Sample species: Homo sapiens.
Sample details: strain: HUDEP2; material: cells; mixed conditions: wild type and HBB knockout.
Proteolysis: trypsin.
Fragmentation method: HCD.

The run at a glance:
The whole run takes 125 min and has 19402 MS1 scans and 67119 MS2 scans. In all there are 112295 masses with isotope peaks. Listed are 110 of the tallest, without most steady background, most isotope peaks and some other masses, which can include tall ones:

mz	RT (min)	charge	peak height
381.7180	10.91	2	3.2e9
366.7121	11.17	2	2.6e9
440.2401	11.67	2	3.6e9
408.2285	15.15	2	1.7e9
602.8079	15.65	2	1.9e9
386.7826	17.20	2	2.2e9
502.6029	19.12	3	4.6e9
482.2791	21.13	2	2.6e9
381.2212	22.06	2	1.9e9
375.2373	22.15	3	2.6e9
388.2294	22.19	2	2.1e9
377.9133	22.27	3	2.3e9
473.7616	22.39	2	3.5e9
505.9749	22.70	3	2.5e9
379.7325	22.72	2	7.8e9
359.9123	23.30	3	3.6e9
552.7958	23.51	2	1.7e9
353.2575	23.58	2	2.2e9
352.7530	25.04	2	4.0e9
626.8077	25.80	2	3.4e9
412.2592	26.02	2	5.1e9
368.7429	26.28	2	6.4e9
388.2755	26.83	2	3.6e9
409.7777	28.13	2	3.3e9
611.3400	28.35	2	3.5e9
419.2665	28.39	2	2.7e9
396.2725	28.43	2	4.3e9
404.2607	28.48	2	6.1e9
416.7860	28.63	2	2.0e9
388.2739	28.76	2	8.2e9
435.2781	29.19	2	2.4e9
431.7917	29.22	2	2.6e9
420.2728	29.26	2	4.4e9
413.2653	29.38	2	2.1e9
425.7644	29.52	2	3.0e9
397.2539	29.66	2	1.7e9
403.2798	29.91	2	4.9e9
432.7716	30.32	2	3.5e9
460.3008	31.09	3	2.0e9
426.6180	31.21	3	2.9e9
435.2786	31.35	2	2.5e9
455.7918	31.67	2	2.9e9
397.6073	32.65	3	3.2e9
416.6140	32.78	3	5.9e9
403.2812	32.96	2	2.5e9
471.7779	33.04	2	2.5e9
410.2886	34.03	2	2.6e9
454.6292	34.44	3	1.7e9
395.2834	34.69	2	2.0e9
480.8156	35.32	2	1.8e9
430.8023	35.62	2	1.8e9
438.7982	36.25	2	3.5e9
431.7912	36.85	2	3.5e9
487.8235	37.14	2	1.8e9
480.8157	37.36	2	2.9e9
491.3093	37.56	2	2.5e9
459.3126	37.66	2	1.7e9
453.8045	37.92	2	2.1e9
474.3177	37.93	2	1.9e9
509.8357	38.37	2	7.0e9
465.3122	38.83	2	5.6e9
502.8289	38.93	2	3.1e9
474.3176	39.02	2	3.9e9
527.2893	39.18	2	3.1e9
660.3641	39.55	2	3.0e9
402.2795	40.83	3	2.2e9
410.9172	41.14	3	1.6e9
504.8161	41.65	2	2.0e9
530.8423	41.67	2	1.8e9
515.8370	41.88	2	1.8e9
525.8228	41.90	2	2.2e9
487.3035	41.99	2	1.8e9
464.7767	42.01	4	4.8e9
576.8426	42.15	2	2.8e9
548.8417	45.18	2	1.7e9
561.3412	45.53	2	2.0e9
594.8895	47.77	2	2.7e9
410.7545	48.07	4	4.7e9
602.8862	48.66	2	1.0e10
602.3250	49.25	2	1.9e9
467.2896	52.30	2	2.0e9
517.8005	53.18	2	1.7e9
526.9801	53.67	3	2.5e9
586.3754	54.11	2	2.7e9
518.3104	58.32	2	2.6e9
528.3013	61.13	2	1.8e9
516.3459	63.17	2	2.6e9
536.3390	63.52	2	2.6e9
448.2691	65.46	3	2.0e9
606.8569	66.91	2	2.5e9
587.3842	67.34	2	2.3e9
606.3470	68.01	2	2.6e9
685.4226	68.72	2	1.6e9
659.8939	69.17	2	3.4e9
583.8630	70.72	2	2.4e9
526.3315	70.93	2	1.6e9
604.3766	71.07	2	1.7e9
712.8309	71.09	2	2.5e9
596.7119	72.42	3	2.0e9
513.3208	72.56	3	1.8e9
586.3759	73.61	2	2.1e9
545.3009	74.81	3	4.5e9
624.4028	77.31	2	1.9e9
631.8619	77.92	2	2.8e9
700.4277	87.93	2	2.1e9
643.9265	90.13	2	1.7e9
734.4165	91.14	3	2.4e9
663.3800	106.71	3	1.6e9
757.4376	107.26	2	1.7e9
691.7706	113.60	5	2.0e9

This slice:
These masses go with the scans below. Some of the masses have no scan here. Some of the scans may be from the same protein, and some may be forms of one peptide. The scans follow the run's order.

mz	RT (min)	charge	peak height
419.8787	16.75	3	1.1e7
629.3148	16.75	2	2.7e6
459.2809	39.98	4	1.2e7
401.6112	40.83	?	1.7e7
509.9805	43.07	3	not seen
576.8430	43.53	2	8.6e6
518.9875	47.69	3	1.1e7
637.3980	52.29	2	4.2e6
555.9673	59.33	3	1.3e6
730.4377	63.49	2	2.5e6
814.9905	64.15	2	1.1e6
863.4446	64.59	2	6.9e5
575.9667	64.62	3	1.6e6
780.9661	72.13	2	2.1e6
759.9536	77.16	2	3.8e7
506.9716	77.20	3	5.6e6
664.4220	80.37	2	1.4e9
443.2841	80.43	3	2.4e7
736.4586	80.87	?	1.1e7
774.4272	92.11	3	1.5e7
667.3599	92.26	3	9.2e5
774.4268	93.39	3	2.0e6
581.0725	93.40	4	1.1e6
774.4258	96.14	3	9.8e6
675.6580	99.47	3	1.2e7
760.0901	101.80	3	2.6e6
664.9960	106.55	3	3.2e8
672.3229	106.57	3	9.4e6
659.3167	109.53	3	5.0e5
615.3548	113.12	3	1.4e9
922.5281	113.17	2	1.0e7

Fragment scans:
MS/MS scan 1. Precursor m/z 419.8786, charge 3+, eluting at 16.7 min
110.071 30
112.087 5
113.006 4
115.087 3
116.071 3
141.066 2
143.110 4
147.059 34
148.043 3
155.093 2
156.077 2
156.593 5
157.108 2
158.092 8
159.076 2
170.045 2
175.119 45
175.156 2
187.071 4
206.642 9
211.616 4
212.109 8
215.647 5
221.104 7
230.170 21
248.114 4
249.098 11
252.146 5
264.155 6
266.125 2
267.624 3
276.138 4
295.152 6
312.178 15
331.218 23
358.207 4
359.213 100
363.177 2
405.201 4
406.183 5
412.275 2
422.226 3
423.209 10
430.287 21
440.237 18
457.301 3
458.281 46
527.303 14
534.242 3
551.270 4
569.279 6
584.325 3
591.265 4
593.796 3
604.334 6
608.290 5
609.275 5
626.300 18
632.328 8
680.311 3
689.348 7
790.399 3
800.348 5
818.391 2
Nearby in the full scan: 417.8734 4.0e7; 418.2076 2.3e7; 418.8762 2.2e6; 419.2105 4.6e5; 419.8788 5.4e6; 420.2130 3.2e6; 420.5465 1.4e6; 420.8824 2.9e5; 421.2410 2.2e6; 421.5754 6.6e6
Top hit: [+229.1629]-EVC[+71.0371]GEQHR 0.90
From: Formin-like protein 1 (FMNL1, O95466)
Peaks accounted for: 110.071 = H immonium | 112.087 = R-NH3 immonium | 156.593 = y2++ | 157.108 = y1-H2O+ | 158.092 = y1-NH3+ | 159.076 = GE-CO internal | 175.119 = y1+ | 187.071 = GE internal | 212.109 = y3-NH3++ | 230.170 = intact tag | 266.125 = QH internal | 276.138 = y4-H2O++ | 295.152 = y2-NH3+ | 312.178 = y2+ | 331.218 = a1+ | 359.213 = b1+ | 422.226 = y3-H2O+ | 423.209 = y3-NH3+ | 430.287 = a2+ | 440.237 = y3+ | 458.281 = b2+ | 551.270 = y4-H2O+ | 569.279 = y4+ | 604.334 = a3+ | 608.290 = y5-H2O+ | 609.275 = y5-NH3+ | 626.300 = y5+ | 632.328 = b3+ | 689.348 = b4+ | 790.399 = a5+ | 800.348 = y6+ | 818.391 = b5+

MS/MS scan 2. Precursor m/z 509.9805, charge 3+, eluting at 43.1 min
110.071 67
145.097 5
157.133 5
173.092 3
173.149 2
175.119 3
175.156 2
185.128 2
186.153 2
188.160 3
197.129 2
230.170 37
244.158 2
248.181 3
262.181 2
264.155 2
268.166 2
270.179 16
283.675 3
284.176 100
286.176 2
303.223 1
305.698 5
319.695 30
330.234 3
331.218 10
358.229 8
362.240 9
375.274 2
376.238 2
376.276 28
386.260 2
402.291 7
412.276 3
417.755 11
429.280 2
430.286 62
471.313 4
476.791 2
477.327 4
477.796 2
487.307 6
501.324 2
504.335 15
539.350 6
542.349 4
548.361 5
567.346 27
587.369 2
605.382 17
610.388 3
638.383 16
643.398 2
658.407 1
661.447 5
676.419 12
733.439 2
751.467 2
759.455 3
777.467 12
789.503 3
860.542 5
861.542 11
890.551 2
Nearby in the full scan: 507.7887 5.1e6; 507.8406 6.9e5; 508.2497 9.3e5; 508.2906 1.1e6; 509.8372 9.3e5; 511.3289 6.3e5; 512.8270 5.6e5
Top hit: [TMT6plex]-TVHAITATQK[TMT6plex] 0.99
From: Glyceraldehyde-3-phosphate dehydrogenase (GAPDH, P04406)
Peaks accounted for: 110.071 = H immonium | 145.097 = TA-CO internal | 157.133 = AI-CO internal | 173.092 = TA internal | 185.128 = AI internal | 230.170 = intact tag | 244.158 = y2-NH3++ | 268.166 = AIT-H2O internal | 284.176 = b3++ | 286.176 = AIT internal | 303.223 = a1+ | 319.695 = b4++ | 331.218 = b1+ | 376.238 = b5++ | 376.276 = y1+ | 402.291 = a2+ | 412.276 = b2-H2O+ | 417.755 = b6-H2O++ | 430.286 = b2+ | 487.307 = y2-NH3+ | 504.335 = y2+ | 539.350 = a3+ | 567.346 = b3+ | 587.369 = y3-H2O+ | 605.382 = y3+ | 610.388 = a4+ | 638.383 = b4+ | 658.407 = y4-H2O+ | 676.419 = y4+ | 751.467 = b5+ | 759.455 = y5-H2O+ | 777.467 = y5+ | 890.551 = y6+

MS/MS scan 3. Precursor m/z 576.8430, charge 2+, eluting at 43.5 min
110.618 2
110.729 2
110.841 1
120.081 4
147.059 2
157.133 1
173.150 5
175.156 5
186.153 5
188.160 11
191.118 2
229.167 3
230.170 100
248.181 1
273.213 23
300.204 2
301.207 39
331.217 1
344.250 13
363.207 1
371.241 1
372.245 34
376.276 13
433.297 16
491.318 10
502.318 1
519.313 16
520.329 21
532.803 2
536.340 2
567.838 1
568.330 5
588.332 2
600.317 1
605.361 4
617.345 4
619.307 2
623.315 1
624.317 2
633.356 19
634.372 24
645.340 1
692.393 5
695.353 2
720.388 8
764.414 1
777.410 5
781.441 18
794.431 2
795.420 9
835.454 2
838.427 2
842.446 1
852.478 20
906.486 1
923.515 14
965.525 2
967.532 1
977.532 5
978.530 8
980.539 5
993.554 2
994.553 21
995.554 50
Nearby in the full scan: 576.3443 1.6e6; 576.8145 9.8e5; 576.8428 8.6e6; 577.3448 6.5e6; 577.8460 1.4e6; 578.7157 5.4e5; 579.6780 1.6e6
Top hit: [TMT6plex]-AAFNSGK[TMT6plex] 0.99
From: Glyceraldehyde-3-phosphate dehydrogenase (GAPDH, P04406)
Peaks accounted for: 120.081 = F immonium | 230.170 = intact tag | 273.213 = a1+ | 301.207 = b1+ | 344.250 = a2+ | 372.245 = b2+ | 376.276 = y1+ | 433.297 = y2+ | 491.318 = a3+ | 502.318 = y3-H2O+ | 519.313 = b3+ | 520.329 = y3+ | 567.838 = prec-H2O++ | 568.330 = prec-NH3++ | 605.361 = a4+ | 617.345 = y4-NH3+ | 633.356 = b4+ | 634.372 = y4+ | 692.393 = a5+ | 720.388 = b5+ | 764.414 = y5-NH3+ | 777.410 = b6+ | 781.441 = y5+ | 835.454 = y6-NH3+ | 852.478 = y6+

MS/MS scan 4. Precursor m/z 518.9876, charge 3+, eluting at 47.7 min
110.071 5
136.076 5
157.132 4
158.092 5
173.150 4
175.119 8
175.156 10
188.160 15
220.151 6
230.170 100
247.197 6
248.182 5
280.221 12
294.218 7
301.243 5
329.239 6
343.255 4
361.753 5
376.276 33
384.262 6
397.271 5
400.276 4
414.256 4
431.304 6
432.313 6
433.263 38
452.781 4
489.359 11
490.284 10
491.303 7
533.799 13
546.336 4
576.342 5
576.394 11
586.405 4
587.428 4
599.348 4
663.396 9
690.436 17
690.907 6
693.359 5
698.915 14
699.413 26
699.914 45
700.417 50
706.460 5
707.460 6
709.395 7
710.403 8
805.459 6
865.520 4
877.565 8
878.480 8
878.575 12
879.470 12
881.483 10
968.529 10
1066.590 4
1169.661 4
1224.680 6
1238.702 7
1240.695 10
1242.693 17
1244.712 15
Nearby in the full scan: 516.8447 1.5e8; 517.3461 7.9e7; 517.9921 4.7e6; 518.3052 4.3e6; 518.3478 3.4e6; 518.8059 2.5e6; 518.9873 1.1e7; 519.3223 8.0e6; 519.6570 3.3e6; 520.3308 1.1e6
Top hit: [TMT6plex]-K[TMT6plex]YDNSLK[TMT6plex] 0.99
From: Glyceraldehyde-3-phosphate dehydrogenase (GAPDH, P04406)
Peaks accounted for: 136.076 = Y immonium | 230.170 = intact tag | 294.218 = b1++ | 376.276 = y1+ | 433.263 = b3++ | 489.359 = y2+ | 490.284 = b4++ | 533.799 = b5++ | 576.394 = y3+ | 587.428 = b1+ | 690.436 = y4+ | 805.459 = y5+ | 865.520 = b3+ | 968.529 = y6+ | 1066.590 = b5+

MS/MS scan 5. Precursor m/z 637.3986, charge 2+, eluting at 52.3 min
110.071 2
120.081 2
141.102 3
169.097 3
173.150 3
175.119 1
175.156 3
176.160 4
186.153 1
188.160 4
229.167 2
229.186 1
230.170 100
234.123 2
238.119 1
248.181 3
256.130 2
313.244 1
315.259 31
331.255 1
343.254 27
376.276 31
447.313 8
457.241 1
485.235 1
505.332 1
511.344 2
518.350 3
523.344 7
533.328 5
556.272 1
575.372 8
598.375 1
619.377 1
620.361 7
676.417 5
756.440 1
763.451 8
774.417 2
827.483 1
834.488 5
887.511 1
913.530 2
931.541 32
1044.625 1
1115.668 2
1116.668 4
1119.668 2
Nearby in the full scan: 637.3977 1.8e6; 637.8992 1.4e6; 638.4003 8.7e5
Top hit: [TMT6plex]-IPASTGAAK[TMT6plex] 0.99
From: Glyceraldehyde-3-phosphate dehydrogenase (GAPDH, P04406) (or a close relative)
Peaks accounted for: 141.102 = PA-CO internal | 169.097 = PA internal | 230.170 = intact tag | 238.119 = PAS-H2O internal | 256.130 = PAS internal | 315.259 = a1+ | 343.254 = b1+ | 376.276 = y1+ | 447.313 = y2+ | 485.235 = PASTGA internal | 511.344 = b3+ | 518.350 = y3+ | 575.372 = y4+ | 598.375 = b4+ | 676.417 = y5+ | 756.440 = b6+ | 763.451 = y6+ | 827.483 = b7+ | 834.488 = y7+ | 913.530 = y8-H2O+ | 931.541 = y8+

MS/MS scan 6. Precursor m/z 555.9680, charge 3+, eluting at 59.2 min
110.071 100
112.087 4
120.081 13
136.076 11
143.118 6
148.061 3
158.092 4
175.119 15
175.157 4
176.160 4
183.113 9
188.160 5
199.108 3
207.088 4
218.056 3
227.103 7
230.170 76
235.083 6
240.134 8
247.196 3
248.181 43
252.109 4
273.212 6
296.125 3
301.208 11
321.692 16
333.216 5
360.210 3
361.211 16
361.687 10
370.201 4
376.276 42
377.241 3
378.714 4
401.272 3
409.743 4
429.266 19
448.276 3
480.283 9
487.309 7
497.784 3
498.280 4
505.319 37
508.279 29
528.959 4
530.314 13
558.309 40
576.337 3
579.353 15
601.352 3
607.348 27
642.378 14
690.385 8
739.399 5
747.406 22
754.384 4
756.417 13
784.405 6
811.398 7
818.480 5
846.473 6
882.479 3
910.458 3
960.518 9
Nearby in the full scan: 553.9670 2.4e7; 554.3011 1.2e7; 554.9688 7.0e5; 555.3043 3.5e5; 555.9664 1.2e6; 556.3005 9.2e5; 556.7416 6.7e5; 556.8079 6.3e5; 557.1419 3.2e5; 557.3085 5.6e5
Top hit: [TMT6plex]-MFVM[Oxidation]GVNHEK[TMT6plex] 0.99
From: Glyceraldehyde-3-phosphate dehydrogenase (GAPDH, P04406)
Peaks accounted for: 110.071 = H immonium | 120.081 = F immonium | 230.170 = intact tag | 252.109 = NH internal | 321.692 = y3++ | 333.216 = a1+ | 361.211 = b1+ | 370.201 = y4-NH3++ | 376.276 = y1+ | 378.714 = y4++ | 480.283 = a2+ | 487.309 = y2-H2O+ | 505.319 = y2+ | 508.279 = b2+ | 579.353 = a3+ | 607.348 = b3+ | 642.378 = y3+ | 690.385 = b4-CH4SO+ | 739.399 = y4-NH3+ | 747.406 = b5-CH4SO+ | 754.384 = b4+ | 756.417 = y4+ | 811.398 = b5+ | 846.473 = b6-CH4SO+ | 960.518 = b7-CH4SO+

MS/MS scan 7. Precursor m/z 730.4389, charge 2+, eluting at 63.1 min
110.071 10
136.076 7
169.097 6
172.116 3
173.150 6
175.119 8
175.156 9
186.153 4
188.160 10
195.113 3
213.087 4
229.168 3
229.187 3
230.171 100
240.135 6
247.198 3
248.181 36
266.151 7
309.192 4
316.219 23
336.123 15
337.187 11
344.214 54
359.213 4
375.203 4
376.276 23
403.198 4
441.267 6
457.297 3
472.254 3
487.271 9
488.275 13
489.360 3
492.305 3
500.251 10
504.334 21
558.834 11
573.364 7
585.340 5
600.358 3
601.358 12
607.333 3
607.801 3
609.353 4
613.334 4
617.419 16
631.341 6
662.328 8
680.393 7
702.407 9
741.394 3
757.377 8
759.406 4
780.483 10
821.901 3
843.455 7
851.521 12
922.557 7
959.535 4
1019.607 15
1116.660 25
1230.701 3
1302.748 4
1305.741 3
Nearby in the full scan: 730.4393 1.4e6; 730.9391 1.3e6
Top hit: [TMT6plex]-NPPAAYIQK[TMT6plex] 0.99
From: Formin-like protein 1 (FMNL1, O95466)
Peaks accounted for: 136.076 = Y immonium | 230.171 = intact tag | 240.135 = PAA internal | 266.151 = PPA internal | 316.219 = a1+ | 337.187 = PPAA internal | 344.214 = b1+ | 376.276 = y1+ | 403.198 = PAAY internal | 441.267 = b2+ | 500.251 = PPAAY internal | 504.334 = y2+ | 558.834 = y8++ | 609.353 = b4+ | 613.334 = PPAAYI internal | 617.419 = y3+ | 680.393 = b5+ | 780.483 = y4+ | 843.455 = b6+ | 851.521 = y5+ | 922.557 = y6+ | 1019.607 = y7+ | 1116.660 = y8+

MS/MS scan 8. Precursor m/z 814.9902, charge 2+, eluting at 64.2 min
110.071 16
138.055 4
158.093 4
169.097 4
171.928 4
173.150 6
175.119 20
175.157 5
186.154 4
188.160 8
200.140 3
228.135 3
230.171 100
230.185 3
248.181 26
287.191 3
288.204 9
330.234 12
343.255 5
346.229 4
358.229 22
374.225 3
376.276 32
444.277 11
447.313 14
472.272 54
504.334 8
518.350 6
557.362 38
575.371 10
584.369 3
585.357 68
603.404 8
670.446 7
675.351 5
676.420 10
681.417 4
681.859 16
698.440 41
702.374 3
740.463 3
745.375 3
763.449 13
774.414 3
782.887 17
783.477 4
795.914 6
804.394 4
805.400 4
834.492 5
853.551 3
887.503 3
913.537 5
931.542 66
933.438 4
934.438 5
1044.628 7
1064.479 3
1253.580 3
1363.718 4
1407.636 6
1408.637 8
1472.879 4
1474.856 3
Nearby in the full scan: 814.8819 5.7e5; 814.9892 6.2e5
Relative to scan 5, the neutral mass is about 355.18 Da heavier. Shared peaks include scan 5's y1+, y2+, y3+, y4+, y5+, y6+, y7+ and y8+. Shifted by that mass: that scan's b1+ to 698.440 (b4+ here).
Top hit: [TMT6plex]-QNIIPASTGAAK[TMT6plex] 0.99
From: Glyceraldehyde-3-phosphate dehydrogenase (GAPDH, P04406) (or a close relative)
Peaks accounted for: 169.097 = PA internal | 200.140 = NI-CO internal | 228.135 = NI internal | 230.171 = intact tag | 330.234 = a1+ | 358.229 = b1+ | 376.276 = y1+ | 444.277 = a2+ | 447.313 = y2+ | 472.272 = b2+ | 518.350 = y3+ | 557.362 = a3+ | 575.371 = y4+ | 585.357 = b3+ | 670.446 = a4+ | 676.420 = y5+ | 681.417 = b4-NH3+ | 698.440 = b4+ | 763.449 = y6+ | 834.492 = y7+ | 913.537 = y8-H2O+ | 931.542 = y8+ | 1044.628 = y9+

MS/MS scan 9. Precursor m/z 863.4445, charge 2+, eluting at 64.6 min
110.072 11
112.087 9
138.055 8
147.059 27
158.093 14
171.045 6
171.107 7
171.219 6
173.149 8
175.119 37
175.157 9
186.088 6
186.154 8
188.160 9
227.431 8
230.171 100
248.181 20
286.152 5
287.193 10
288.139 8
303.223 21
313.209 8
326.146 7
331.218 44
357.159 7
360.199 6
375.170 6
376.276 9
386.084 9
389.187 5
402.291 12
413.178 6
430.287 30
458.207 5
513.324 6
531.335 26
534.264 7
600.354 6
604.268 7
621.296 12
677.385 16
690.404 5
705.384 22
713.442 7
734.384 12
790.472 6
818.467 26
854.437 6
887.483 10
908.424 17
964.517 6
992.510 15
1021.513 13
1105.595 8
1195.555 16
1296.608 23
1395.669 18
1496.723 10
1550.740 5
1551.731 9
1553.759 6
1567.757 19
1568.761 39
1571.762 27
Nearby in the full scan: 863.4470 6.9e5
Top hit: [+229.1629]-TVTC[+71.0371]LC[+71.0371]LSSSGQR 0.90
From: U3 small nucleolar RNA-associated protein 15 homolog (UTP15, Q8TED0)
Peaks accounted for: 112.087 = R-NH3 immonium | 158.093 = y1-NH3+ | 175.119 = y1+ | 186.088 = GQ internal | 230.171 = intact tag | 286.152 = y2-NH3+ | 288.139 = C[+71.0371]L internal | 303.223 = a1+ | 331.218 = b1+ | 357.159 = VTC[+71.0371]-H2O internal | 360.199 = y3+ | 375.170 = VTC[+71.0371] internal | 389.187 = TC[+71.0371]L internal | 402.291 = a2+ | 430.287 = b2+ | 513.324 = b3-H2O+ | 531.335 = b3+ | 534.264 = y5+ | 604.268 = y6-NH3+ | 621.296 = y6+ | 677.385 = a4+ | 705.384 = b4+ | 734.384 = y7+ | 790.472 = a5+ | 818.467 = b5+ | 854.437 = prec-H2O++ | 908.424 = y8+ | 964.517 = a6+ | 992.510 = b6+ | 1021.513 = y9+ | 1105.595 = b7+ | 1195.555 = y10+ | 1296.608 = y11+ | 1395.669 = y12+

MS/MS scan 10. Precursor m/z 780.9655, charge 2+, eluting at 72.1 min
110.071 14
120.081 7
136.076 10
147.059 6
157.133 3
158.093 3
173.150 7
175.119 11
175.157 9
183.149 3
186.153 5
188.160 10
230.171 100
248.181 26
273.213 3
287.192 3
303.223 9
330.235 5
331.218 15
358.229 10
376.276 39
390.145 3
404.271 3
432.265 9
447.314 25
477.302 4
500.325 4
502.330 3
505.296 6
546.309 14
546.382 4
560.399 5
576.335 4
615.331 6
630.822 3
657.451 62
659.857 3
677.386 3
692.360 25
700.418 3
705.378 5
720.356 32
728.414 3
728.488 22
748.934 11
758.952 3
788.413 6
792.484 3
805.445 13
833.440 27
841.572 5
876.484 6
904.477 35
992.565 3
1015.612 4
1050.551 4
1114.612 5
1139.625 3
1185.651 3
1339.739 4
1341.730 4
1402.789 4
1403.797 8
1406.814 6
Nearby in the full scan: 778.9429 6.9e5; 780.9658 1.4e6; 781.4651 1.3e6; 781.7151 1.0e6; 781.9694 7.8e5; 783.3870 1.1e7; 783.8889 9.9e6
Top hit: [+229.1629]-TTNC[+71.0371]LAPLAK[+229.1629] 0.90
From: Glyceraldehyde-3-phosphate dehydrogenase (GAPDH, P04406) (or a close relative)
Peaks accounted for: 230.171 = intact tag | 303.223 = a1+ | 331.218 = b1+ | 376.276 = y1+ | 390.145 = TNC[+71.0371] internal | 404.271 = a2+ | 432.265 = b2+ | 447.314 = y2+ | 546.309 = b3+ | 560.399 = y3+ | 657.451 = y4+ | 692.360 = a4+ | 720.356 = b4+ | 728.488 = y5+ | 805.445 = a5+ | 833.440 = b5+ | 841.572 = y6+ | 876.484 = a6+ | 904.477 = b6+ | 1015.612 = y7+ | 1114.612 = b8+ | 1185.651 = b9+

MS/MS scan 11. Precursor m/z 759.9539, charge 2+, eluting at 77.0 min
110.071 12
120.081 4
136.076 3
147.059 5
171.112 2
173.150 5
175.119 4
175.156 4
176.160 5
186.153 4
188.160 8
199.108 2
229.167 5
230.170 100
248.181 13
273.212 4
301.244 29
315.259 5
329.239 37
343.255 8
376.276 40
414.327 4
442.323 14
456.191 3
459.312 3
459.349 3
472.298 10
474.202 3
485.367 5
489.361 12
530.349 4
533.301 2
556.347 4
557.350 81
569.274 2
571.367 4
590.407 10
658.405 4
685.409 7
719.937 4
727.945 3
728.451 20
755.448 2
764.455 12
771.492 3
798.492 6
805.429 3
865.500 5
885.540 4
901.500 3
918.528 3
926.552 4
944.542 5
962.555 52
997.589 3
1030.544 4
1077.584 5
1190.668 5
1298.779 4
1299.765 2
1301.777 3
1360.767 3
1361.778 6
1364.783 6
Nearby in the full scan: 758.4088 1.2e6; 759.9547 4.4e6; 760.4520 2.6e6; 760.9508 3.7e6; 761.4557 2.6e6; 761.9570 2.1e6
Top hit: [+229.1629]-VLDPTC[+71.0371]TIK[+229.1629] 0.90
From: U3 small nucleolar RNA-associated protein 15 homolog (UTP15, Q8TED0)
Peaks accounted for: 171.112 = PT-CO internal | 199.108 = PT internal | 230.170 = intact tag | 301.244 = a1+ | 329.239 = b1+ | 376.276 = y1+ | 414.327 = a2+ | 442.323 = b2+ | 474.202 = PTC[+71.0371]T internal | 489.361 = y2+ | 557.350 = b3+ | 590.407 = y3+ | 755.448 = b5+ | 764.455 = y4+ | 865.500 = y5+ | 944.542 = y6-H2O+ | 962.555 = y6+ | 1030.544 = b7+ | 1077.584 = y7+ | 1190.668 = y8+

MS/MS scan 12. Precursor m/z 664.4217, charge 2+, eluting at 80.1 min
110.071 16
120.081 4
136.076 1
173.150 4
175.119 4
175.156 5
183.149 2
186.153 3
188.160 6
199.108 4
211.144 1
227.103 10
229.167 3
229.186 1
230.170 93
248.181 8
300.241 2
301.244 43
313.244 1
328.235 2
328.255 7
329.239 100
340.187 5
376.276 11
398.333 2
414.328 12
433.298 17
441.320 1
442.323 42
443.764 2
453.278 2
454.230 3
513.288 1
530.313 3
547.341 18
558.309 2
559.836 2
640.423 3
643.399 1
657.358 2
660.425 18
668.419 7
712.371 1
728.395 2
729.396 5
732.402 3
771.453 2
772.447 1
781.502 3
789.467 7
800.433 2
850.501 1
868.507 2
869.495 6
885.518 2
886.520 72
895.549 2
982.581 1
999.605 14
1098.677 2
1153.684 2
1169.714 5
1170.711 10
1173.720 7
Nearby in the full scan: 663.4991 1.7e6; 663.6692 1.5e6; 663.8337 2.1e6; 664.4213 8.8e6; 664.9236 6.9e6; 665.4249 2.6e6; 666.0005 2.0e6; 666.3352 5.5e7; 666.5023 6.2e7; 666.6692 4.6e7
Top hit: [TMT6plex]-VIPELNGK[TMT6plex] 0.99
From: Glyceraldehyde-3-phosphate dehydrogenase (GAPDH, P04406)
Peaks accounted for: 183.149 = IP-CO internal | 199.108 = PE-CO internal | 211.144 = IP internal | 227.103 = PE internal | 230.170 = intact tag | 301.244 = a1+ | 329.239 = b1+ | 340.187 = IPE internal | 376.276 = y1+ | 414.328 = a2+ | 433.298 = y2+ | 442.323 = b2+ | 443.764 = y6++ | 454.230 = PELN internal | 530.313 = y3-NH3+ | 547.341 = y3+ | 640.423 = a4+ | 643.399 = y4-NH3+ | 660.425 = y4+ | 668.419 = b4+ | 771.453 = y5-H2O+ | 772.447 = y5-NH3+ | 781.502 = b5+ | 789.467 = y5+ | 868.507 = y6-H2O+ | 869.495 = y6-NH3+ | 886.520 = y6+ | 895.549 = b6+ | 982.581 = y7-NH3+ | 999.605 = y7+

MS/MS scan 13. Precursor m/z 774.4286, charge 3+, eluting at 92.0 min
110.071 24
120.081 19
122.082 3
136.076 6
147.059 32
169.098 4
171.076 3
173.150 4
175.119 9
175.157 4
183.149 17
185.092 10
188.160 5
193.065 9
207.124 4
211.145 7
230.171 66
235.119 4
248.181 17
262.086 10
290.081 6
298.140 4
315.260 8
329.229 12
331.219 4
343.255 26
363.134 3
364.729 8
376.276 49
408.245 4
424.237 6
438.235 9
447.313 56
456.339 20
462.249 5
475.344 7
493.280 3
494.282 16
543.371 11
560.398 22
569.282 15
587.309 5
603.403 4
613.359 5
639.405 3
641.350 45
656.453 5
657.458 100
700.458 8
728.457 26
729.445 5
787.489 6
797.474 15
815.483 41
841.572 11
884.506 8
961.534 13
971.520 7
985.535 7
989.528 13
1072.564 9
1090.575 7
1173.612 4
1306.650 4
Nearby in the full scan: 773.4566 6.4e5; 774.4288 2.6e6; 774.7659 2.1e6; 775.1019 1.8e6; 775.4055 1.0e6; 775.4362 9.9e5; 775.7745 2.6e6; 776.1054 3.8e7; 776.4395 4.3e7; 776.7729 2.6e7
Relative to scan 10, the neutral mass is about 760.35 Da heavier. Recurring here: that scan's y1+, y2+, y3+ and y6+. Shifted by that mass: that scan's b3+ to 1306.650 (b10+ here).
Top hit: [+229.1629]-IISNASC[+71.0371]TTN[+0.9840]C[+71.0371]LAPLAK[+229.1629] 0.75 / [+229.1629]-IISNASC[+71.0371]TTNC[+71.0371]LAPLAK[+229.1629] picked at isotope +1 0.10
The extra dalton could be deamidation or an isotope peak.
From: Glyceraldehyde-3-phosphate dehydrogenase (GAPDH, P04406)
Peaks accounted for under the best match: 169.098 = AP internal | 183.149 = PL-CO internal | 211.145 = PL internal | 230.171 = intact tag | 262.086 = SC[+71.0371] internal | 290.081 = N[+0.9840]C[+71.0371] internal | 315.260 = a1+ | 329.229 = y4++ | 343.255 = b1+ | 363.134 = SC[+71.0371]T internal | 376.276 = y1+ | 447.313 = y2+ | 456.339 = b2+ | 543.371 = b3+ | 560.398 = y3+ | 639.405 = b4-H2O+ | 700.458 = a5+ | 728.457 = b5+ | 787.489 = a6+ | 797.474 = b6-H2O+ | 815.483 = b6+ | 841.572 = y6+ | 961.534 = a7+ | 971.520 = b7-H2O+ | 989.528 = b7+ | 1072.564 = b8-H2O+ | 1090.575 = b8+ | 1173.612 = b9-H2O+ | 1306.650 = b10+

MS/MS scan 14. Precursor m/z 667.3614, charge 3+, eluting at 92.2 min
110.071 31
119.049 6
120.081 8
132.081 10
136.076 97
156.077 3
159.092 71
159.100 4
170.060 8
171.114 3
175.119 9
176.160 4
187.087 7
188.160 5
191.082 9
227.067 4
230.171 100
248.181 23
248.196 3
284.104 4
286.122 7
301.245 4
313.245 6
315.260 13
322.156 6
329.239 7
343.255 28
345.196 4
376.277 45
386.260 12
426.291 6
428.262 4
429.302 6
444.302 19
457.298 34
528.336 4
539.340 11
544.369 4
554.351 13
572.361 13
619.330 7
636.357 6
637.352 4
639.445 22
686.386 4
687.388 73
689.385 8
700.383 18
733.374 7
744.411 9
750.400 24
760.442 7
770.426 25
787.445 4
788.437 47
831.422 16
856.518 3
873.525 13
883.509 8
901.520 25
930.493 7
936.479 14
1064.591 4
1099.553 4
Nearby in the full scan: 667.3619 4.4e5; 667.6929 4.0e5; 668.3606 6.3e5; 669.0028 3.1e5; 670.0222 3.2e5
Top hit: [TMT6plex]-ITQDTLYWNN[Ammonia-loss]YK[TMT6plex] 0.40
From: U3 small nucleolar RNA-associated protein 15 homolog (UTP15, Q8TED0), if the peptide is right
Peaks accounted for: 136.076 = Y immonium | 159.092 = W immonium | 230.171 = intact tag | 315.260 = a1+ | 343.255 = b1+ | 376.277 = y1+ | 426.291 = b2-H2O+ | 444.302 = b2+ | 539.340 = y2+ | 544.369 = a3+ | 554.351 = b3-H2O+ | 572.361 = b3+ | 619.330 = y3-NH3+ | 636.357 = y3+ | 687.388 = b4+ | 733.374 = y4-NH3+ | 750.400 = y4+ | 760.442 = a5+ | 770.426 = b5-H2O+ | 788.437 = b5+ | 873.525 = a6+ | 883.509 = b6-H2O+ | 901.520 = b6+ | 936.479 = y5+ | 1064.591 = b7+

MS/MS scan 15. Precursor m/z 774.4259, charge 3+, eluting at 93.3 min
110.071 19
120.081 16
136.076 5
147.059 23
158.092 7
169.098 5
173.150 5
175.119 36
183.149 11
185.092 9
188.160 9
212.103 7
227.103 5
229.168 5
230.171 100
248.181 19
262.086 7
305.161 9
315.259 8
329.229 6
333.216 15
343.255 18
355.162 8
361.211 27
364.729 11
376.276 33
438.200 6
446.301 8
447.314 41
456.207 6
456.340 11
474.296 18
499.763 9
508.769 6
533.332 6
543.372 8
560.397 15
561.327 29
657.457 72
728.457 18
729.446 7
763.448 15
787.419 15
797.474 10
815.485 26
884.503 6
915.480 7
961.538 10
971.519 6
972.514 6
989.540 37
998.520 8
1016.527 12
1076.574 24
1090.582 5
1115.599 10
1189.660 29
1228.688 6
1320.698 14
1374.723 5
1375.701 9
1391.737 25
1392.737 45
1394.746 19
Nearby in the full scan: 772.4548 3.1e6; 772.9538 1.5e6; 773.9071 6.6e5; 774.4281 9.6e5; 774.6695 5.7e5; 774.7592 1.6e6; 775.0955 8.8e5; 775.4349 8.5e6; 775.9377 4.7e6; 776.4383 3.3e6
Compared with scan 10, the neutral mass is about 760.34 Da heavier. The peaks in common include that scan's y1+, y2+, y3+ and y4+.
Top hit: [+229.1629]-IISNASC[+71.0371]TTN[+0.9840]C[+71.0371]LAPLAK[+229.1629] 0.85
From: Glyceraldehyde-3-phosphate dehydrogenase (GAPDH, P04406)
Peaks accounted for: 230.171 = intact tag | 315.259 = a1+ | 329.229 = y4++ | 343.255 = b1+ | 376.276 = y1+ | 447.314 = y2+ | 456.340 = b2+ | 543.372 = b3+ | 560.397 = y3+ | 657.457 = y4+ | 728.457 = b5+ | 797.474 = b6-H2O+ | 815.485 = b6+ | 961.538 = a7+ | 971.519 = b7-H2O+ | 972.514 = b7-NH3+ | 989.540 = b7+ | 1090.582 = b8+

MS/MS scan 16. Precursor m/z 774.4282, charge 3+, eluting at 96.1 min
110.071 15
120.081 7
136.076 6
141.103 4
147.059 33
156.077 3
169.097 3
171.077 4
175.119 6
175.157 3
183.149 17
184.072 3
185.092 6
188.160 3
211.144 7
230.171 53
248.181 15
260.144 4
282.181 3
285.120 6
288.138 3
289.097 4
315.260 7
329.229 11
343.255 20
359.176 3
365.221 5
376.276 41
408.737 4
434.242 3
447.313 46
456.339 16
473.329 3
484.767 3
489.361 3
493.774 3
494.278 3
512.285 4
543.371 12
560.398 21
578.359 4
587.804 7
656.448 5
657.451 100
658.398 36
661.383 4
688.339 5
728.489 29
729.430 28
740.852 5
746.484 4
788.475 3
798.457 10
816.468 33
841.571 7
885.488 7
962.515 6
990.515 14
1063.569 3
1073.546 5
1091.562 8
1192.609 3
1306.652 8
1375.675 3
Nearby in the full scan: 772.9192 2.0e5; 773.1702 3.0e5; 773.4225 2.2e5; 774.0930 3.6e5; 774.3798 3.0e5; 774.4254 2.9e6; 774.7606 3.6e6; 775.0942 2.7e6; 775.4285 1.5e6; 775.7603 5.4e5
The same precursor as scan 15, but 3 min later. A modification may sit on another residue here, which would move the fragments between the two sites. The peaks in common include that scan's b1+, b2+, b3+, y1+, y2+, y3+, y4+ and y4++.
Top hit: [+229.1629]-IISN[+0.9840]ASC[+71.0371]TTNC[+71.0371]LAPLAK[+229.1629] 0.90
From: Glyceraldehyde-3-phosphate dehydrogenase (GAPDH, P04406)
Peaks accounted for: 141.103 = AP-CO internal | 169.097 = AP internal | 183.149 = PL-CO internal | 211.144 = PL internal | 230.171 = intact tag | 260.144 = C[+71.0371]L-CO internal | 282.181 = LAP internal | 288.138 = C[+71.0371]L internal | 289.097 = NC[+71.0371] internal | 315.260 = a1+ | 329.229 = y4++ | 343.255 = b1+ | 359.176 = C[+71.0371]LA internal | 376.276 = y1+ | 447.313 = y2+ | 456.339 = b2+ | 543.371 = b3+ | 560.398 = y3+ | 657.451 = y4+ | 658.398 = b4+ | 728.489 = y5+ | 729.430 = b5+ | 788.475 = a6+ | 798.457 = b6-H2O+ | 816.468 = b6+ | 841.571 = y6+ | 962.515 = a7+ | 990.515 = b7+ | 1063.569 = a8+ | 1073.546 = b8-H2O+ | 1091.562 = b8+ | 1192.609 = b9+ | 1306.652 = b10+

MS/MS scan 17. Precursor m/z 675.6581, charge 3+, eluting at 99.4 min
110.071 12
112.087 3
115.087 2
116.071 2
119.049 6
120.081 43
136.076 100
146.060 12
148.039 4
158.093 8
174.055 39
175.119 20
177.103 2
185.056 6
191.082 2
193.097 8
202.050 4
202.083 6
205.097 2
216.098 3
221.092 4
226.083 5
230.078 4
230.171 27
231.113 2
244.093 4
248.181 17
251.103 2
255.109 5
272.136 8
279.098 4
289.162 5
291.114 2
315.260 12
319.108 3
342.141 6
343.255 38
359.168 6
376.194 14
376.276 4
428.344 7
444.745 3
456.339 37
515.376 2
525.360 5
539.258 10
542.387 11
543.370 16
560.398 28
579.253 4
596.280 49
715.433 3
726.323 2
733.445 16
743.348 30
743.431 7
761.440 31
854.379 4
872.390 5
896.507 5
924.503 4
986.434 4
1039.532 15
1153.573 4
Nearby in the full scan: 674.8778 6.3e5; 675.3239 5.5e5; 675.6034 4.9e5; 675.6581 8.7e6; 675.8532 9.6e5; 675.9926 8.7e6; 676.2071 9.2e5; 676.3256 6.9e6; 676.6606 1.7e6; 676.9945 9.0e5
Top hit: [TMT6plex]-LISW[Dioxidation]YDNEFGYSNR 0.90
From: Glyceraldehyde-3-phosphate dehydrogenase (GAPDH, P04406)
Peaks accounted for: 112.087 = R-NH3 immonium | 120.081 = F immonium | 136.076 = Y immonium | 158.093 = y1-NH3+ | 175.119 = y1+ | 177.103 = FG-CO internal | 193.097 = GY-CO internal | 202.083 = SN internal | 205.097 = FG internal | 216.098 = NE-CO internal | 221.092 = GY internal | 226.083 = NE-H2O internal | 230.078 = DN internal | 230.171 = intact tag | 244.093 = NE internal | 251.103 = YS internal | 272.136 = y2-NH3+ | 279.098 = YD internal | 289.162 = y2+ | 315.260 = a1+ | 343.255 = b1+ | 359.168 = y3-NH3+ | 376.194 = y3+ | 428.344 = a2+ | 456.339 = b2+ | 515.376 = a3+ | 525.360 = b3-H2O+ | 539.258 = y4+ | 543.370 = b3+ | 579.253 = y5-NH3+ | 596.280 = y5+ | 726.323 = y6-NH3+ | 733.445 = a4+ | 743.348 = y6+ | 743.431 = b4-H2O+ | 761.440 = b4+ | 854.379 = y7-H2O+ | 872.390 = y7+ | 896.507 = a5+ | 924.503 = b5+ | 986.434 = y8+ | 1039.532 = b6+ | 1153.573 = b7+

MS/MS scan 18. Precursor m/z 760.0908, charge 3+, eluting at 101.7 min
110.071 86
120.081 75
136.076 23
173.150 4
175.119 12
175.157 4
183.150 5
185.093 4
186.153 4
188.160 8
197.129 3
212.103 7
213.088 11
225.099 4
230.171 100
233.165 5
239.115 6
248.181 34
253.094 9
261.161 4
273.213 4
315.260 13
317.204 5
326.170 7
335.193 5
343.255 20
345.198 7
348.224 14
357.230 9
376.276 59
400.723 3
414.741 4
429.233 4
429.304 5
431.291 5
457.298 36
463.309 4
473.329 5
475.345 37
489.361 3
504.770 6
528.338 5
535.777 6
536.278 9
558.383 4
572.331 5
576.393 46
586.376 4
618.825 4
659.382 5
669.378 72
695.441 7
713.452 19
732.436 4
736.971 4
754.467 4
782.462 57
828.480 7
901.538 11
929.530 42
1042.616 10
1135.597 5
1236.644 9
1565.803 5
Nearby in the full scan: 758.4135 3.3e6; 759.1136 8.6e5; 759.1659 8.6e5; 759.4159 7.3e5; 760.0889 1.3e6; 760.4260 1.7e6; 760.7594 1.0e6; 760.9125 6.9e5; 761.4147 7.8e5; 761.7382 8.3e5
Top hit: [TMT6plex]-LNPDLFITGSYDHTVK[TMT6plex] 0.99
From: U3 small nucleolar RNA-associated protein 15 homolog (UTP15, Q8TED0)
Peaks accounted for: 110.071 = H immonium | 120.081 = F immonium | 136.076 = Y immonium | 185.093 = PD-CO internal | 212.103 = NP internal | 213.088 = PD internal | 225.099 = DH-CO internal | 230.171 = intact tag | 233.165 = LF-CO internal | 239.115 = HT internal | 253.094 = DH internal | 261.161 = LF internal | 315.260 = a1+ | 326.170 = PDL internal | 343.255 = b1+ | 348.224 = y4-H2O++ | 357.230 = y4++ | 376.276 = y1+ | 414.741 = y5++ | 429.304 = a2+ | 457.298 = b2+ | 475.345 = y2+ | 558.383 = y3-H2O+ | 576.393 = y3+ | 618.825 = y9++ | 669.378 = b4+ | 695.441 = y4-H2O+ | 713.452 = y4+ | 754.467 = a5+ | 782.462 = b5+ | 828.480 = y5+ | 901.538 = a6+ | 929.530 = b6+ | 1042.616 = b7+ | 1135.597 = y8+ | 1236.644 = y9+ | 1565.803 = b12+

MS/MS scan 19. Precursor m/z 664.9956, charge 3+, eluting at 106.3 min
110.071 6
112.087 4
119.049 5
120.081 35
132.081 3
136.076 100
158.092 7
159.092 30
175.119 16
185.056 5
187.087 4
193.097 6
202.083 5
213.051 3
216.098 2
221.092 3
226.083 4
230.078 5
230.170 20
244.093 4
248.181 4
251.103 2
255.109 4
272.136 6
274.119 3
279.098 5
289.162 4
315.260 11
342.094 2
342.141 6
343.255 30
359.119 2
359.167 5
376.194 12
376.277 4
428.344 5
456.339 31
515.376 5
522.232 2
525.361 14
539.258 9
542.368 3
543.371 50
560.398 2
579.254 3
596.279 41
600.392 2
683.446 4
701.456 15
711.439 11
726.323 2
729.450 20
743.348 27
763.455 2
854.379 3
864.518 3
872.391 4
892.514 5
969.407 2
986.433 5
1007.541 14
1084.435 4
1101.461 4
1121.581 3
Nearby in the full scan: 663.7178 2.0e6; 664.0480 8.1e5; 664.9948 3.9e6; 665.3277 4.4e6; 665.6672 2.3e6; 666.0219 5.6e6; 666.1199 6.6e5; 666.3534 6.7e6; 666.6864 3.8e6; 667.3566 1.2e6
Against scan 17, this peptide measures about 31.99 Da lighter. Shared peaks include scan 17's y1+, y2+, y3+, y4+, y5+, y6+, y7+ and y8+. Moved by the same mass: that scan's b4+ to 729.450, b5+ to 892.514, b6+ to 1007.541, b7+ to 1121.581.
Top hit: [TMT6plex]-LISWYDNEFGYSNR 0.99
From: Glyceraldehyde-3-phosphate dehydrogenase (GAPDH, P04406)
Peaks accounted for: 112.087 = R-NH3 immonium | 120.081 = F immonium | 136.076 = Y immonium | 158.092 = y1-NH3+ | 159.092 = W immonium | 175.119 = y1+ | 193.097 = GY-CO internal | 202.083 = SN internal | 216.098 = NE-CO internal | 221.092 = GY internal | 226.083 = NE-H2O internal | 230.078 = DN internal | 230.170 = intact tag | 244.093 = NE internal | 251.103 = YS internal | 272.136 = y2-NH3+ | 274.119 = SW internal | 279.098 = YD internal | 289.162 = y2+ | 315.260 = a1+ | 343.255 = b1+ | 359.119 = DNE internal | 359.167 = y3-NH3+ | 376.194 = y3+ | 428.344 = a2+ | 456.339 = b2+ | 515.376 = a3+ | 522.232 = y4-NH3+ | 525.361 = b3-H2O+ | 539.258 = y4+ | 543.371 = b3+ | 579.254 = y5-NH3+ | 596.279 = y5+ | 701.456 = a4+ | 711.439 = b4-H2O+ | 726.323 = y6-NH3+ | 729.450 = b4+ | 743.348 = y6+ | 854.379 = y7-H2O+ | 864.518 = a5+ | 872.391 = y7+ | 892.514 = b5+ | 969.407 = y8-NH3+ | 986.433 = y8+ | 1007.541 = b6+ | 1084.435 = y9-NH3+ | 1101.461 = y9+ | 1121.581 = b7+

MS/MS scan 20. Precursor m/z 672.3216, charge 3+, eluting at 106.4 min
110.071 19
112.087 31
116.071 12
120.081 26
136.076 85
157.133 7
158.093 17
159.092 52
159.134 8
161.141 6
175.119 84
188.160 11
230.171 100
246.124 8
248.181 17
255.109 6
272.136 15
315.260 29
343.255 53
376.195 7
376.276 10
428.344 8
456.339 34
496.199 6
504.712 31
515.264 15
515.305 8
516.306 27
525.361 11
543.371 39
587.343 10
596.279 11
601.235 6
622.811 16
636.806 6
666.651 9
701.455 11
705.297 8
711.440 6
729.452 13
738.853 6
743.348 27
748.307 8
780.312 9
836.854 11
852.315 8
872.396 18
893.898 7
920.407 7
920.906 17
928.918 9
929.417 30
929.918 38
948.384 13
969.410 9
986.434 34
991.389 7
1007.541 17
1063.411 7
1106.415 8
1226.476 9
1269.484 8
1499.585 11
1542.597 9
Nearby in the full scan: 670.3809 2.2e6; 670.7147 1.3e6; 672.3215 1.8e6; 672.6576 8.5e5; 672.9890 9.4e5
Against scan 19, this peptide measures about 21.98 Da heavier. Shared peaks include that scan's b3+, b4+, y1+, y3+, y5+, y6+, y7+ and y8+.
Top hit: [TMT6plex]-LISWYDNEFGYSNR and a sodium ion in place of a proton (+21.982 Da), position not fixed by the fragments 0.90
From: Glyceraldehyde-3-phosphate dehydrogenase (GAPDH, P04406)
Peaks accounted for: 112.087 = R-NH3 immonium | 120.081 = F immonium | 136.076 = Y immonium | 158.093 = y1-NH3+ | 159.092 = W immonium | 175.119 = y1+ | 230.171 = intact tag | 272.136 = y2-NH3+ | 315.260 = a1+ | 343.255 = b1+ | 376.195 = y3+ | 428.344 = a2+ | 456.339 = b2+ | 525.361 = b3-H2O+ | 543.371 = b3+ | 596.279 = y5+ | 666.651 = prec-NH3+++ | 701.455 = a4+ | 711.440 = b4-H2O+ | 729.452 = b4+ | 743.348 = y6+ | 780.312 = y12++ | 836.854 = y13++ | 872.396 = y7+ | 969.410 = y8-NH3+ | 986.434 = y8+ | 1106.415 = y9-NH3+ | 1269.484 = y10-NH3+ | 1542.597 = y12-NH3+

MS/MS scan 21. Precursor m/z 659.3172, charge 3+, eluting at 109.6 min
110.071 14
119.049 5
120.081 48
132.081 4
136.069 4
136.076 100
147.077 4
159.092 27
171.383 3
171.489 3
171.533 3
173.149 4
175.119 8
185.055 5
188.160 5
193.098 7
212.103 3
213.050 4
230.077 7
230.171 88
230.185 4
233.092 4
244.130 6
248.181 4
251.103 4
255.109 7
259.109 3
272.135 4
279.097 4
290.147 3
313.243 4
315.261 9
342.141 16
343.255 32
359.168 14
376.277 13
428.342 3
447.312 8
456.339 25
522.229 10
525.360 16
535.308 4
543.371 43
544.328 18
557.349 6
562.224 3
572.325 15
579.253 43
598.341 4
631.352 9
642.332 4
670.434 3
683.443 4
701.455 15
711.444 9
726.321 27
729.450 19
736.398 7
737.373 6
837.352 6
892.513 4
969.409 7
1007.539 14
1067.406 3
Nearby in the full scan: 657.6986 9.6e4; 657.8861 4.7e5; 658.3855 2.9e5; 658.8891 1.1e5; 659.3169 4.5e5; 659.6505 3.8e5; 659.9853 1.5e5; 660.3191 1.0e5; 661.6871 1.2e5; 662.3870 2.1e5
Compared with scan 19, the neutral mass is about 17.04 Da lighter. Shared peaks include that scan's b1+, b2+, b3+, b4+, b5+, b6+ and y1+. Moved by the same mass: that scan's y2+ to 272.135, y3+ to 359.168, y4+ to 522.229, y5+ to 579.253, y6+ to 726.321.
Top hit: [TMT6plex]-LISWYDNEFGYSN[Ammonia-loss]R 0.75
From: Glyceraldehyde-3-phosphate dehydrogenase (GAPDH, P04406), if the peptide is right
Peaks accounted for: 120.081 = F immonium | 136.076 = Y immonium | 159.092 = W immonium | 175.119 = y1+ | 185.055 = SN[Ammonia-loss] internal | 230.077 = DN internal | 230.171 = intact tag | 233.092 = YS-H2O internal | 251.103 = YS internal | 255.109 = y2-NH3+ | 272.135 = y2+ | 279.097 = YD internal | 315.261 = a1+ | 342.141 = y3-NH3+ | 343.255 = b1+ | 359.168 = y3+ | 428.342 = a2+ | 456.339 = b2+ | 522.229 = y4+ | 525.360 = b3-H2O+ | 543.371 = b3+ | 562.224 = y5-NH3+ | 579.253 = y5+ | 701.455 = a4+ | 711.444 = b4-H2O+ | 726.321 = y6+ | 729.450 = b4+ | 837.352 = y7-H2O+ | 892.513 = b5+ | 969.409 = y8+ | 1007.539 = b6+ | 1067.406 = y9-NH3+

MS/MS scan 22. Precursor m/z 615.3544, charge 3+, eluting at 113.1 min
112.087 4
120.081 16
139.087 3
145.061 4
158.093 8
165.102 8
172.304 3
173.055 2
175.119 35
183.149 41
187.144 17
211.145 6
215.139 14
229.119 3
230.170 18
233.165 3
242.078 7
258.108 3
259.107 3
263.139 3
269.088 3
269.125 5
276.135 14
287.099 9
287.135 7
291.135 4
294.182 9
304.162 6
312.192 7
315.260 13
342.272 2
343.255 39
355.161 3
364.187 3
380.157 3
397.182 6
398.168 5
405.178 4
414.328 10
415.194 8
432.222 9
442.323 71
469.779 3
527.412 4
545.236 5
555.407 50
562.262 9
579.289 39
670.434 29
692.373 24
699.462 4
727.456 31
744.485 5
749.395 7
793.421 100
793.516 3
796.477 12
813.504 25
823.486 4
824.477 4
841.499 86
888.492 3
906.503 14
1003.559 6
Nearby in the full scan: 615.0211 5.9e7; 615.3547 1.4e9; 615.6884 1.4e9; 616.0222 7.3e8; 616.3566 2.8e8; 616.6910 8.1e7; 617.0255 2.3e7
Top hit: [TMT6plex]-LVIN[Deamidated]GNPITIFQER 0.99
From: Glyceraldehyde-3-phosphate dehydrogenase (GAPDH, P04406)
Peaks accounted for: 112.087 = R-NH3 immonium | 120.081 = F immonium | 145.061 = N[Deamidated]G-CO internal | 158.093 = y1-NH3+ | 173.055 = N[Deamidated]G internal | 175.119 = y1+ | 183.149 = PI-CO internal | 187.144 = IT-CO internal | 211.145 = PI internal | 215.139 = IT internal | 229.119 = IN[Deamidated] internal | 230.170 = intact tag | 258.108 = QE internal | 269.125 = GNP internal | 276.135 = FQ internal | 287.099 = N[Deamidated]GN internal | 287.135 = y2-NH3+ | 294.182 = PIT-H2O internal | 304.162 = y2+ | 312.192 = PIT internal | 315.260 = a1+ | 343.255 = b1+ | 405.178 = FQE internal | 414.328 = a2+ | 415.194 = y3-NH3+ | 432.222 = y3+ | 442.323 = b2+ | 527.412 = a3+ | 555.407 = b3+ | 562.262 = y4-NH3+ | 579.289 = y4+ | 670.434 = b4+ | 692.373 = y5+ | 699.462 = a5+ | 727.456 = b5+ | 793.421 = y6+ | 813.504 = a6+ | 823.486 = b6-H2O+ | 824.477 = b6-NH3+ | 841.499 = b6+ | 888.492 = y7-H2O+ | 906.503 = y7+ | 1003.559 = y8+

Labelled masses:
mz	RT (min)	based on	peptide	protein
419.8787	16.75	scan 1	[+229.1629]-EVC[+71.0371]GEQHR	FMNL1
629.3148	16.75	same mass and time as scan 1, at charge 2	[+229.1629]-EVC[+71.0371]GEQHR	FMNL1
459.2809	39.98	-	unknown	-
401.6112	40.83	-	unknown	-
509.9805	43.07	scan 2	[TMT6plex]-TVHAITATQK[TMT6plex]	GAPDH
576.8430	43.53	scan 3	[TMT6plex]-AAFNSGK[TMT6plex]	GAPDH
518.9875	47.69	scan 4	[TMT6plex]-K[TMT6plex]YDNSLK[TMT6plex]	GAPDH
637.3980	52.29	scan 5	[TMT6plex]-IPASTGAAK[TMT6plex]	GAPDH (or a close relative)
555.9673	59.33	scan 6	[TMT6plex]-MFVM[Oxidation]GVNHEK[TMT6plex]	GAPDH
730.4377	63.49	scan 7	[TMT6plex]-NPPAAYIQK[TMT6plex]	FMNL1
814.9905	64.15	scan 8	[TMT6plex]-QNIIPASTGAAK[TMT6plex]	GAPDH (or a close relative)
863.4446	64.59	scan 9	[+229.1629]-TVTC[+71.0371]LC[+71.0371]LSSSGQR	UTP15
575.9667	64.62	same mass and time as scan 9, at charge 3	[+229.1629]-TVTC[+71.0371]LC[+71.0371]LSSSGQR	UTP15
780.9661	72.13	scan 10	[+229.1629]-TTNC[+71.0371]LAPLAK[+229.1629]	GAPDH (or a close relative)
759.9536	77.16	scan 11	[+229.1629]-VLDPTC[+71.0371]TIK[+229.1629]	UTP15
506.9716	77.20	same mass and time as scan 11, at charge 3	[+229.1629]-VLDPTC[+71.0371]TIK[+229.1629]	UTP15
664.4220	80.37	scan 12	[TMT6plex]-VIPELNGK[TMT6plex]	GAPDH
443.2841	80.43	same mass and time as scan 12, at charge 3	[TMT6plex]-VIPELNGK[TMT6plex]	GAPDH
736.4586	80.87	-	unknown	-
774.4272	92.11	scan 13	[+229.1629]-IISNASC[+71.0371]TTN[+0.9840]C[+71.0371]LAPLAK[+229.1629] (uncertain)	GAPDH
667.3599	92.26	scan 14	[TMT6plex]-ITQDTLYWNN[Ammonia-loss]YK[TMT6plex] (only a guess)	UTP15, if the peptide is right
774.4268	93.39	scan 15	[+229.1629]-IISNASC[+71.0371]TTN[+0.9840]C[+71.0371]LAPLAK[+229.1629]	GAPDH
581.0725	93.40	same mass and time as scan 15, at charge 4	[+229.1629]-IISNASC[+71.0371]TTN[+0.9840]C[+71.0371]LAPLAK[+229.1629]	GAPDH
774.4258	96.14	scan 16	[+229.1629]-IISN[+0.9840]ASC[+71.0371]TTNC[+71.0371]LAPLAK[+229.1629]	GAPDH
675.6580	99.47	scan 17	[TMT6plex]-LISW[Dioxidation]YDNEFGYSNR	GAPDH
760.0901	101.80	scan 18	[TMT6plex]-LNPDLFITGSYDHTVK[TMT6plex]	UTP15
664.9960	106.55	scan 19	[TMT6plex]-LISWYDNEFGYSNR	GAPDH
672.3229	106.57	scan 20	[TMT6plex]-LISWYDNEFGYSNR + a sodium ion in place of a proton (+21.982 Da) (site open)	GAPDH
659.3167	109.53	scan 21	[TMT6plex]-LISWYDNEFGYSN[Ammonia-loss]R (uncertain)	GAPDH, if the peptide is right
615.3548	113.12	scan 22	[TMT6plex]-LVIN[Deamidated]GNPITIFQER	GAPDH
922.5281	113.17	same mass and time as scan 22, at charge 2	[TMT6plex]-LVIN[Deamidated]GNPITIFQER	GAPDH

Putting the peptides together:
- Scans 1 and 7: 2 peptides of Formin-like protein 1 (FMNL1, O95466). These scans cover residues 78-86 and 298-305 of its 1100 residues.
- Scans 2, 3, 4, 5, 6, 8, 10, 12, 13, 15, 16, 17, 19, 20 and 22: 11 peptides of Glyceraldehyde-3-phosphate dehydrogenase (GAPDH, P04406). These scans cover residues 21-27, 67-80, 130-162, 177-186, 204-215, 220-227 and 310-323 of its 335 residues. 3 of the peptides could also come from a close relative. Scan 21 may belong here too.
- Scans 9, 11 and 18: 3 peptides of U3 small nucleolar RNA-associated protein 15 homolog (UTP15, Q8TED0). These scans cover residues 175-190, 250-262 and 380-388 of its 518 residues. Scan 14 may belong here too.